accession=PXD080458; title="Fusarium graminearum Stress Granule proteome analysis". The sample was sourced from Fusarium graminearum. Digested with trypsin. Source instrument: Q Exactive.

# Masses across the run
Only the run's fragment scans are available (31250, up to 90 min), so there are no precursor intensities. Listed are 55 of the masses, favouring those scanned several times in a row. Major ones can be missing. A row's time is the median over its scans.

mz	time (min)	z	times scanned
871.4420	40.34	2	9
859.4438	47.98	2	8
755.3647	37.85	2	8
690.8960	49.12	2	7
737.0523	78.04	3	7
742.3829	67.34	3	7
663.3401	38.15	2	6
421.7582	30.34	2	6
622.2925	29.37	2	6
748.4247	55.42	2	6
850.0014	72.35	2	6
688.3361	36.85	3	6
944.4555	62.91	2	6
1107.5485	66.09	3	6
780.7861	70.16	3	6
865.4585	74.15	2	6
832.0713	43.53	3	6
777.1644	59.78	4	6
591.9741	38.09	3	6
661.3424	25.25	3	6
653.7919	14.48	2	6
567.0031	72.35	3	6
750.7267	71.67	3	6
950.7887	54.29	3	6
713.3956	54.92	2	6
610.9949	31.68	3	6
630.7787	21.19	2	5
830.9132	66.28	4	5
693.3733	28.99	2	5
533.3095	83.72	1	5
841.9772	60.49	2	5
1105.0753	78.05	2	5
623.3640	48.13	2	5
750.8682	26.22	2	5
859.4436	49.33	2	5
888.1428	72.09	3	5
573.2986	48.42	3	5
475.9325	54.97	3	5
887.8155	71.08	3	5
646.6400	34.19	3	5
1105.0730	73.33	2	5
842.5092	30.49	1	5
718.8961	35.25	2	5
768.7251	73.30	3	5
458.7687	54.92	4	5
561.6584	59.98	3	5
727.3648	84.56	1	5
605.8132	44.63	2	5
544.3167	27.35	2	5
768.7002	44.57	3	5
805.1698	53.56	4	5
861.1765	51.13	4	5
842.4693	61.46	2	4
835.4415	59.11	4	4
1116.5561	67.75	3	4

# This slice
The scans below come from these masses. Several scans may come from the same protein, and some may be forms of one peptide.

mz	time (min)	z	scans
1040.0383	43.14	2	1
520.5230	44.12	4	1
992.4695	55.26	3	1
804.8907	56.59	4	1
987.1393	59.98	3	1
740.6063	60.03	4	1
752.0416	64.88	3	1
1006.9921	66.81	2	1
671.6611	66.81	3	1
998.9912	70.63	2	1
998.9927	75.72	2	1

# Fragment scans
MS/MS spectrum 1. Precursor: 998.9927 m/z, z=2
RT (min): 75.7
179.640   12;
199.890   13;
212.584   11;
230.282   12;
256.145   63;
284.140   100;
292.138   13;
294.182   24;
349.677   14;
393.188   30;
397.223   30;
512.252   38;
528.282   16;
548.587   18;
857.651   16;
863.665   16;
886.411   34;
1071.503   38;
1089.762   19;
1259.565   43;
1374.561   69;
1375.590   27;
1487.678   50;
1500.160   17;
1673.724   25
Interpretation: LLPWLDGMLDADEAYFK (90%)
From: Fructose-bisphosphate aldolase (FUG_LOCUS55383, A0A2H3FZY5, Gibberella zeae)
Marked peaks: y13 (1487.678); y11 (1259.565); y9 (1071.503); internal-PWLD (512.252); internal-LPW (397.223); y2 (294.182); y4 (528.282)

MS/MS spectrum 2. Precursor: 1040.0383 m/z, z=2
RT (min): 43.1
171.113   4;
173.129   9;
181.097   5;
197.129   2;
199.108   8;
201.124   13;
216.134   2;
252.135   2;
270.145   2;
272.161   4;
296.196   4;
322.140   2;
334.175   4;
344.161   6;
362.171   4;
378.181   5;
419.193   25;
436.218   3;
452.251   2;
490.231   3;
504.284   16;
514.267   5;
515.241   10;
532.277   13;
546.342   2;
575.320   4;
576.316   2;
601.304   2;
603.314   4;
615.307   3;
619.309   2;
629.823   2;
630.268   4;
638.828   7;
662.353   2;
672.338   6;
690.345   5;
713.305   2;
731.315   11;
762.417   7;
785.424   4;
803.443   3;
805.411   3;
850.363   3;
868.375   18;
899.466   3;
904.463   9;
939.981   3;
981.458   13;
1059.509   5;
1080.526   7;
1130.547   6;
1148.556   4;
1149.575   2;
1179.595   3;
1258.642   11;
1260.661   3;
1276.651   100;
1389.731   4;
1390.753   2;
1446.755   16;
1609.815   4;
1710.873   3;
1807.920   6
Interpretation: SLAPTYGIPVVLHTDHC[Carbamidomethyl]AK (99%)
From: Fructose-bisphosphate aldolase (FUG_LOCUS55383, A0A2H3FZY5, Gibberella zeae)
Marked peaks: y11 (1276.651); internal-PTYG (419.193); y7 (868.375); y13 (1446.755); internal-PTYGI (532.277); y8 (981.458); b2 (201.124); y6 (731.315); y11-H2O (1258.642); y4 (515.241); y16++ (904.463); a2 (173.129); internal-PT (199.108); y9 (1080.526); y11++ (638.828); internal-PTY-H2O (344.161); b7-H2O (672.338); y16 (1807.920); internal-PT-H2O (181.097); b7 (690.345); y3 (378.181); b3 (272.161); internal-YGI (334.175); y12 (1389.731); y14 (1609.815); internal-PTY (362.171); y5 (630.268); internal-PVV (296.196); b8-H2O (785.424); internal-GI (171.113); y14++ (805.411); y15 (1710.873); y10 (1179.595); y7-H2O (850.363); y17++ (939.981); b5-H2O (452.251); internal-APT (270.145); y6-H2O (713.305); internal-PVVLH (546.342); internal-PV (197.129); y11-H2O++ (629.823); internal-TYG (322.140); a7 (662.353); internal-APT-H2O (252.135)

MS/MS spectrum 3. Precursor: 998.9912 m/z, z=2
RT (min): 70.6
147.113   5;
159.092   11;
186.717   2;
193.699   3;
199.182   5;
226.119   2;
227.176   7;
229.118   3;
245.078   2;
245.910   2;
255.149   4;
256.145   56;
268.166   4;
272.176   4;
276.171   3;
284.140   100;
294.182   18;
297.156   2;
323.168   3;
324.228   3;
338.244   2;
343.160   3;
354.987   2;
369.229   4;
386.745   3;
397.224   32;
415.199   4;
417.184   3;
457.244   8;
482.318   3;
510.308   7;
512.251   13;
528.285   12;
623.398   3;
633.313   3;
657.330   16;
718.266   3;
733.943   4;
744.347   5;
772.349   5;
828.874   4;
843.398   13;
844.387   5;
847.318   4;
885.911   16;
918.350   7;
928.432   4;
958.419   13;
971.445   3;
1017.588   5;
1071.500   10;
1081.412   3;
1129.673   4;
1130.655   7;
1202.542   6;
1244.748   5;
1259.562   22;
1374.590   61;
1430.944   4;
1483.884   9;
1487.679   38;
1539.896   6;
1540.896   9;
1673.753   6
The same precursor as scan 1, but 5 min earlier. Recurring here: that scan's y2, y4, y9, y11 and y13.
Interpretation: LLPWLDGMLDADEAYFK (99%)
From: Fructose-bisphosphate aldolase (FUG_LOCUS55383, A0A2H3FZY5, Gibberella zeae)
Marked peaks: internal-PW (284.140); y12 (1374.590); internal-PW-CO (256.145); y13 (1487.679); internal-LPW (397.224); y11 (1259.562); y2 (294.182); y15++ (885.911); y5 (657.330); y7 (843.398); internal-PWLD (512.251); y8 (958.419); y4 (528.285); Imm-W (159.092); y9 (1071.500); y3 (457.244); b4 (510.308); b2 (227.176); y14 (1673.753); y10 (1202.542); y1 (147.113); y6 (772.349); a2 (199.182); y13++ (744.347); internal-WLD (415.199); y14-NH3++ (828.874); b5 (623.398); y2-H2O (276.171); internal-LD (229.118); b3 (324.228); internal-LDGM (417.184); internal-DE (245.078)

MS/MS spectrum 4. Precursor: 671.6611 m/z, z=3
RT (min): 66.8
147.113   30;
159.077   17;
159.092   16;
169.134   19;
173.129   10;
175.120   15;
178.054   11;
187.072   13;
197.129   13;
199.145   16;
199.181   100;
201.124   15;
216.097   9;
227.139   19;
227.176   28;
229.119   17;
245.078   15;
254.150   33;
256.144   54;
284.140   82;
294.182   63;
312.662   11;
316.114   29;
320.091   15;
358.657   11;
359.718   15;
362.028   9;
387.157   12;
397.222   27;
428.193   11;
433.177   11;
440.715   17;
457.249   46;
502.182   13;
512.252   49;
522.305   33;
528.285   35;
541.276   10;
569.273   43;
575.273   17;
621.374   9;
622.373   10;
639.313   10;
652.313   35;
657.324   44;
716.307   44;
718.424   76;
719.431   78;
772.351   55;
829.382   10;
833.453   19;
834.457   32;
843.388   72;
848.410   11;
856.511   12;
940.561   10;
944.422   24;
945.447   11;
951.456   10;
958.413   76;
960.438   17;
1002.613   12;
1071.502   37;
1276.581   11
Compared with scan 1, this peptide measures about 15.99 Da heavier. The peaks in common include scan 1's y2, y4 and y9.
Interpretation: LLPWLDGM[Oxidation]LDADEAYFK (98%)
From: Fructose-bisphosphate aldolase (FUG_LOCUS55383, A0A2H3FZY5, Gibberella zeae)
Marked peaks: a2 (199.181); y8 (958.413); y7 (843.388); y2 (294.182); y6 (772.351); internal-PWLD (512.252); y3 (457.249); y5 (657.324); internal-PWLDGM[Oxidation] (716.307); internal-PWLDG (569.273); y9 (1071.502); y4 (528.285); y1 (147.113); internal-ADE (316.114); b2 (227.176); internal-LPW (397.222); Imm-W (159.092); internal-DGM[Oxidation] (320.091); internal-LDGM[Oxidation] (433.177); y5-H2O (639.313)

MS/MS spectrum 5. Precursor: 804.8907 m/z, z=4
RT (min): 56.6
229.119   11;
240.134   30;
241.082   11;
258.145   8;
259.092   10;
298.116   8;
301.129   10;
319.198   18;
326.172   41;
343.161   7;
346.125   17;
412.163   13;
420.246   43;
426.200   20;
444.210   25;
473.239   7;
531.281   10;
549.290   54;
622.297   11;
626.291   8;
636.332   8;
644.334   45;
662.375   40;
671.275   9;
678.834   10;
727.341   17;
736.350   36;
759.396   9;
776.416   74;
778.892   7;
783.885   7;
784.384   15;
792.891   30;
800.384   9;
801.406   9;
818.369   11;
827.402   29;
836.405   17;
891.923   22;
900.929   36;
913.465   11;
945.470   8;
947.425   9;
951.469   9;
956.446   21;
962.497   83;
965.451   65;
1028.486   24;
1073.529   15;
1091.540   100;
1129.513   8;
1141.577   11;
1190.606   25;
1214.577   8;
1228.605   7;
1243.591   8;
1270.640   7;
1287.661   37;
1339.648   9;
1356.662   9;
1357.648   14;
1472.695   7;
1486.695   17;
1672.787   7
Interpretation: EKGEPLFSSHMIDLSEEPVEWNIETTAK (99%)
From: Fructose-bisphosphate aldolase (FUG_LOCUS55383, A0A2H3FZY5, Gibberella zeae)
Marked peaks: y9 (1091.540); y8 (962.497); y7 (776.416); b17++ (965.451); y5 (549.290); y11++ (644.334); y4 (420.246); internal-EPV (326.172); y6 (662.375); y11 (1287.661); b13++ (736.350); b16++ (900.929); b14++ (792.891); b2-H2O (240.134); b15-H2O++ (827.402); y10 (1190.606); b4 (444.210); b16-H2O++ (891.923); b17-H2O++ (956.446); b4-H2O (426.200); y3 (319.198); b13-H2O++ (727.341); b15++ (836.405); internal-SEE (346.125); b7-NH3 (784.384); y9-H2O (1073.529); internal-ID (229.119); b11++ (622.297); internal-EE-H2O (241.082); internal-EE (259.092); b12++ (678.834); internal-WN (301.129); y5-H2O (531.281); b12 (1356.662); b12-NH3 (1339.648); p-H2O++++ (800.384); y7-NH3 (759.396); b2 (258.145); b11 (1243.591); internal-PVEWN (626.291); b6-H2O (636.332); y8-NH3 (945.470); y8-NH3++ (473.239); y11-NH3 (1270.640); b14-H2O++ (783.885)

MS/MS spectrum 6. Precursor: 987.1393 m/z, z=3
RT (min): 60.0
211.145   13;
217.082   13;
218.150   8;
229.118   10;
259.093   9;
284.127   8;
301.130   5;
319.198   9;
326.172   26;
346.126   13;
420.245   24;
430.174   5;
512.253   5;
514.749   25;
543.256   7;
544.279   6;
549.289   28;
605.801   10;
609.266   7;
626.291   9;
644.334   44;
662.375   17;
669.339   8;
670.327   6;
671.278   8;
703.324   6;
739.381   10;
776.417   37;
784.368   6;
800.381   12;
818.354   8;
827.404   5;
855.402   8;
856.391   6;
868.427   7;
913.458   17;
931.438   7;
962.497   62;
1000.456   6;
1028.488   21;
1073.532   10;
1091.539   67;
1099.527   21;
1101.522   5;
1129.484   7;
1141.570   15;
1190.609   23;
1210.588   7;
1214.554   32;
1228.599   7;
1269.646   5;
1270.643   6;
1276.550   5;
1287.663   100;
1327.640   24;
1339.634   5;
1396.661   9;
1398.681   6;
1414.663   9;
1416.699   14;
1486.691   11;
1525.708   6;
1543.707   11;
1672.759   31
Compared with scan 5, the neutral mass is about 257.14 Da lighter. Shared peaks include scan 5's y5, y6, y7, y8, y9, y10, y11 and y11++. Shifted by that mass: scan 5's b12 to 1099.527 (b10 here).
Interpretation: GEPLFSSHMIDLSEEPVEWNIETTAK (99%)
From: Fructose-bisphosphate aldolase (FUG_LOCUS55383, A0A2H3FZY5, Gibberella zeae)
Marked peaks: y11 (1287.663); y9 (1091.539); y8 (962.497); y11++ (644.334); y7 (776.417); b11 (1214.554); b15 (1672.759); y5 (549.289); internal-EPV (326.172); b12 (1327.640); y4 (420.245); y10 (1190.609); b10 (1099.527); y6 (662.375); y12 (1416.699); internal-SEE (346.126); internal-PL (211.145); internal-SE (217.082); b14 (1543.707); y9-H2O (1073.532); internal-PVEWNI (739.381); internal-ID (229.118); b13-H2O (1396.661); internal-PVEWN (626.291); internal-EE (259.093); y3 (319.198); b13 (1414.663); b8 (855.402); internal-PLFSSH (669.339); y2 (218.150); b3 (284.127); internal-EWNI (543.256); b14-H2O (1525.708); b5 (544.279); y12-H2O (1398.681); y11-NH3 (1270.643); internal-PVEW (512.253); a8 (827.404); y11-H2O (1269.646); internal-WN (301.130); internal-EWN (430.174)

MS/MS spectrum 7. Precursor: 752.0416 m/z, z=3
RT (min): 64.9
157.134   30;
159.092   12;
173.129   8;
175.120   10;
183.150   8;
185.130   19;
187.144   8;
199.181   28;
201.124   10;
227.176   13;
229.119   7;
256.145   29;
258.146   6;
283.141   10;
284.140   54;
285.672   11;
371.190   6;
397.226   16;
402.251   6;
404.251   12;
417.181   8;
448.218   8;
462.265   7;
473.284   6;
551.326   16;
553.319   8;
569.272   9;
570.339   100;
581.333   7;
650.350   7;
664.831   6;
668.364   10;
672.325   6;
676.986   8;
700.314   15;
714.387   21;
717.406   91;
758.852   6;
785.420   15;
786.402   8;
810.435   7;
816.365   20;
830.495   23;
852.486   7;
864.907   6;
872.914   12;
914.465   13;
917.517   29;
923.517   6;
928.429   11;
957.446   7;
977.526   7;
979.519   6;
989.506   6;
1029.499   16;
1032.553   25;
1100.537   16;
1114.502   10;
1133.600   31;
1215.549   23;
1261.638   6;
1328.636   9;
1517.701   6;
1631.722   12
Relative to scan 1, the neutral mass is about 257.13 Da heavier. Moved by the same mass: scan 1's y2 to 551.326 (y4 here), y4 to 785.420 (y6 here), y9 to 1328.636 (y11 here).
Interpretation: LLPWLDGMLDADEAYFKEK (99%)
From: Fructose-bisphosphate aldolase (FUG_LOCUS55383, A0A2H3FZY5, Gibberella zeae)
Marked peaks: a2 (199.181); y10 (1215.549); y5 (714.387); y14++ (816.365); y4 (551.326); internal-LPW (397.226); y9 (1100.537); y8 (1029.499); internal-PWLDGM (700.314); y6 (785.420); y7 (914.465); b2 (227.176); Imm-W (159.092); y3 (404.251); y15++ (872.914); y14 (1631.722); internal-PWLDG (569.272); y11 (1328.636); internal-LDGM (417.181); y16-NH3++ (957.446); y2-H2O (258.146); y13++ (758.852); y11++ (664.831)
Likely co-fragmented peptide: AIEGPLSIAAAQTDSIFPANLR, 3+, precursor 752.41. Ions: y1 (175.120); b2 (185.130); b4 (371.190); y4 (473.284); y5 (570.339); b6 (581.333); b7 (668.364); y6 (717.406); y7 (830.495); b9 (852.486); y8 (917.517); b10 (923.517); y9 (1032.553); y10 (1133.600)

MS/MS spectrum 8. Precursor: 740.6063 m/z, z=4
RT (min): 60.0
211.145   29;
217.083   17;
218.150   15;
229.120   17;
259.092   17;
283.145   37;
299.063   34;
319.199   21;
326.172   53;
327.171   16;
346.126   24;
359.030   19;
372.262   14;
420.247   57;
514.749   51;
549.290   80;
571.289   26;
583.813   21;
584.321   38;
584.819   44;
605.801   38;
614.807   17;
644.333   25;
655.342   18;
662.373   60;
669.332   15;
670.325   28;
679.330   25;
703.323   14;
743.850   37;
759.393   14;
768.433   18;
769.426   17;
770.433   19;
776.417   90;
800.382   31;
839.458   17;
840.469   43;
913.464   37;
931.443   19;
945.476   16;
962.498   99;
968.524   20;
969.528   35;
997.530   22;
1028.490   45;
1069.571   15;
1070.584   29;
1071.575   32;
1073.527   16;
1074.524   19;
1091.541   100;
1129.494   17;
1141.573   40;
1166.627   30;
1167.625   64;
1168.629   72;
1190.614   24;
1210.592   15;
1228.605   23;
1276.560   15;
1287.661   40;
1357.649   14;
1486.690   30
Same neutral mass as scan 6, at another charge and at about the same time. The peaks in common include that scan's y5, y6, y7, y8, y9, y10, y11 and y11++.
Interpretation: GEPLFSSHMIDLSEEPVEWNIETTAK (90%)
From: Fructose-bisphosphate aldolase (FUG_LOCUS55383, A0A2H3FZY5, Gibberella zeae)
Marked peaks: y9 (1091.541); y8 (962.498); y7 (776.417); y5 (549.290); y6 (662.373); y4 (420.247); internal-EPV (326.172); y11 (1287.661); y11++ (644.333); y10 (1190.614); internal-SEE (346.126); y3 (319.199); y9-NH3 (1074.524); y9-H2O (1073.527); y8-NH3 (945.476); y2 (218.150); y7-NH3 (759.393)

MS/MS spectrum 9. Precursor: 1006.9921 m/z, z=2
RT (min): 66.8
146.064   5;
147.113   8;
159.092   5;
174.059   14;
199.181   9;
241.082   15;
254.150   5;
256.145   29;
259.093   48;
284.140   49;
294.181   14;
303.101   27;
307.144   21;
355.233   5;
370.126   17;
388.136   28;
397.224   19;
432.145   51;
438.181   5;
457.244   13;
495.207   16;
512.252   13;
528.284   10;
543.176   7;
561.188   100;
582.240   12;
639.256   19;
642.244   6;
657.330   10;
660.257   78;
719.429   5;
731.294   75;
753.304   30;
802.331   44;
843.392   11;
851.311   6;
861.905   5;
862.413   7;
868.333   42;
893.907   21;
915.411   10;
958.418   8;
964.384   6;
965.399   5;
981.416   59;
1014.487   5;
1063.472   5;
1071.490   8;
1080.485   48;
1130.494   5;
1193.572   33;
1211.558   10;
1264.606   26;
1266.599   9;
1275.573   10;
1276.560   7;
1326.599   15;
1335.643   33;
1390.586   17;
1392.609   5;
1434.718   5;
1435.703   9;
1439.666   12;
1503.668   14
The same neutral mass as scan 4, in a different charge state and at about the same time. The peaks in common include scan 4's y1, y2, y3, y4, y5, y7, y8 and y9.
Interpretation: LLPWLDGM[Oxidation]LDADEAYFK (90%)
From: Fructose-bisphosphate aldolase (FUG_LOCUS55383, A0A2H3FZY5, Gibberella zeae)
Marked peaks: y15++ (893.907); y12 (1390.586); y2 (294.181); y13 (1503.668); y3 (457.244); y13-CH4SO (1439.666); y7 (843.392); y4 (528.284); y5 (657.330); y11-CH4SO (1211.558); y11 (1275.573); a2 (199.181); y8 (958.418); y1 (147.113); y9 (1071.490); y15-CH4SO++ isotope (862.413); y15-CH4SO++ (861.905); Imm-W (159.092)

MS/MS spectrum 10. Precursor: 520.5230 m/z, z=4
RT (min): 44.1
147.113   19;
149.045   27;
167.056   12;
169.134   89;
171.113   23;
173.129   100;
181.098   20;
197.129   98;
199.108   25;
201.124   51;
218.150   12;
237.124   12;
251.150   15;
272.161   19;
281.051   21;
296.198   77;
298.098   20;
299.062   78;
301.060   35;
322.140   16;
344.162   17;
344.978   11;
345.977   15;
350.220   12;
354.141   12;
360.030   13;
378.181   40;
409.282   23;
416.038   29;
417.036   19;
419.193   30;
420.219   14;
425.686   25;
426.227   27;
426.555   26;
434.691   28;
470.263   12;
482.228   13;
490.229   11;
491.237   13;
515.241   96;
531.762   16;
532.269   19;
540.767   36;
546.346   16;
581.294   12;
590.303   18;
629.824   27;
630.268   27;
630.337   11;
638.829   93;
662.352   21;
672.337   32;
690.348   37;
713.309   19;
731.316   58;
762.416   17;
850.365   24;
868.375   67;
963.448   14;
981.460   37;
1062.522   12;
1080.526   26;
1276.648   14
Same neutral mass as scan 2, at another charge. Recurring here: that scan's y4, y5, y6, y7, y8, y9, y11 and y11++.
Interpretation: SLAPTYGIPVVLHTDHC[Carbamidomethyl]AK (99%)
From: Fructose-bisphosphate aldolase (FUG_LOCUS55383, A0A2H3FZY5, Gibberella zeae)
Marked peaks: a2 (173.129); internal-PV (197.129); y4 (515.241); y11++ (638.829); internal-PV-CO (169.134); internal-PVV (296.198); y7 (868.375); y6 (731.316); b2 (201.124); y3 (378.181); b7 (690.348); y8 (981.460); y9++ (540.767); b7-H2O (672.337); internal-PTYG (419.193); y7++ (434.691); y5 (630.268); y11-H2O++ (629.824); y9 (1080.526); internal-PT (199.108); y7-H2O++ (425.686); y7-H2O (850.365); internal-GI (171.113); internal-IPVV (409.282); a7 (662.352); internal-PT-H2O (181.098); internal-HC[Carbamidomethyl] (298.098); y6-H2O (713.309); y1 (147.113); b3 (272.161); y10++ (590.303); y9-H2O++ (531.762); internal-TYG (322.140); internal-LH (251.150); y11 (1276.648); y8-H2O (963.448); y8++ (491.237); y8-H2O++ (482.228); y2 (218.150); b5 (470.263); internal-VLH (350.220); internal-HTD (354.141); y10-H2O++ (581.294); y9-H2O (1062.522)

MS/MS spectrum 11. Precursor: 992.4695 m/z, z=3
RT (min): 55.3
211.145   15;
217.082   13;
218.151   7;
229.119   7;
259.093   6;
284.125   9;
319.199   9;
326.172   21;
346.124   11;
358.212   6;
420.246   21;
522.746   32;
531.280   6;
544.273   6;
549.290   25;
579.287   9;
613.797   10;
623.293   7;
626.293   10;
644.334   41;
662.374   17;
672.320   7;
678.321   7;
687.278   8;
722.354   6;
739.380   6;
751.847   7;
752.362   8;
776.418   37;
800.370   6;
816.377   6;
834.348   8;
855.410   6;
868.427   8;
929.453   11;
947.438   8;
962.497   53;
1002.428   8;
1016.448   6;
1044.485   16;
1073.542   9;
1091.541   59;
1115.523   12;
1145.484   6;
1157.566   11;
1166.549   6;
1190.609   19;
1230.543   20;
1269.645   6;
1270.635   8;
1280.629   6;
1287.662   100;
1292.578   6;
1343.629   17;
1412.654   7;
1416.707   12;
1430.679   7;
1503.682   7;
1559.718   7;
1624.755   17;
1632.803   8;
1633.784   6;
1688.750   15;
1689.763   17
Against scan 8, the neutral mass is about 15.99 Da heavier. The peaks in common include that scan's y5, y6, y7, y8, y9, y10, y11 and y11++.
Interpretation: GEPLFSSHM[Oxidation]IDLSEEPVEWNIETTAK (99%)
From: Fructose-bisphosphate aldolase (FUG_LOCUS55383, A0A2H3FZY5, Gibberella zeae)
Marked peaks: y11 (1287.662); y9 (1091.541); y8 (962.497); y11++ (644.334); y7 (776.418); y5 (549.290); internal-EPV (326.172); y4 (420.246); b11 (1230.543); y10 (1190.609); b15 isotope (1689.763); y6 (662.374); b12 (1343.629); b15-CH4SO (1624.755); b15 (1688.750); internal-PL (211.145); internal-SE (217.082); y12 (1416.707); b10 (1115.523); internal-SEE (346.124); internal-PVEWN (626.293); y3 (319.199); b3 (284.125); y11-NH3 (1270.635); b13-H2O (1412.654); y2 (218.151); b13 (1430.679); internal-ID (229.119); b12++ (672.320); b14 (1559.718); internal-EE (259.093); b8 (855.410); b5 (544.273); internal-PLF (358.212); internal-PVEWNI (739.380); y5-H2O (531.280); y11-H2O (1269.645); b11-CH4SO (1166.549)

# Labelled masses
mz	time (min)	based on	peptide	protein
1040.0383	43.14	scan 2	SLAPTYGIPVVLHTDHC[Carbamidomethyl]AK	Fructose-bisphosphate aldolase (A0A2H3FZY5)
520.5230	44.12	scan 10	SLAPTYGIPVVLHTDHC[Carbamidomethyl]AK	Fructose-bisphosphate aldolase (A0A2H3FZY5)
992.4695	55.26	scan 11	GEPLFSSHM[Oxidation]IDLSEEPVEWNIETTAK	Fructose-bisphosphate aldolase (A0A2H3FZY5)
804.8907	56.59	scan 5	EKGEPLFSSHMIDLSEEPVEWNIETTAK	Fructose-bisphosphate aldolase (A0A2H3FZY5)
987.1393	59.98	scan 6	GEPLFSSHMIDLSEEPVEWNIETTAK	Fructose-bisphosphate aldolase (A0A2H3FZY5)
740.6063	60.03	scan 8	GEPLFSSHMIDLSEEPVEWNIETTAK	Fructose-bisphosphate aldolase (A0A2H3FZY5)
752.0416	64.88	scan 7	LLPWLDGMLDADEAYFKEK	Fructose-bisphosphate aldolase (A0A2H3FZY5)
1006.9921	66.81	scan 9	LLPWLDGM[Oxidation]LDADEAYFK	Fructose-bisphosphate aldolase (A0A2H3FZY5)
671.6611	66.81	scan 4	LLPWLDGM[Oxidation]LDADEAYFK	Fructose-bisphosphate aldolase (A0A2H3FZY5)
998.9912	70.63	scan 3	LLPWLDGMLDADEAYFK	Fructose-bisphosphate aldolase (A0A2H3FZY5)
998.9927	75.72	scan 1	LLPWLDGMLDADEAYFK	Fructose-bisphosphate aldolase (A0A2H3FZY5)

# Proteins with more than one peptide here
- Scans 1, 2, 3, 4, 5, 6, 7, 8, 9, 10 and 11: 5 peptides of Fructose-bisphosphate aldolase (FUG_LOCUS55383, A0A2H3FZY5, Gibberella zeae). These scans cover residues 96-114 and 116-160 of its 360 residues.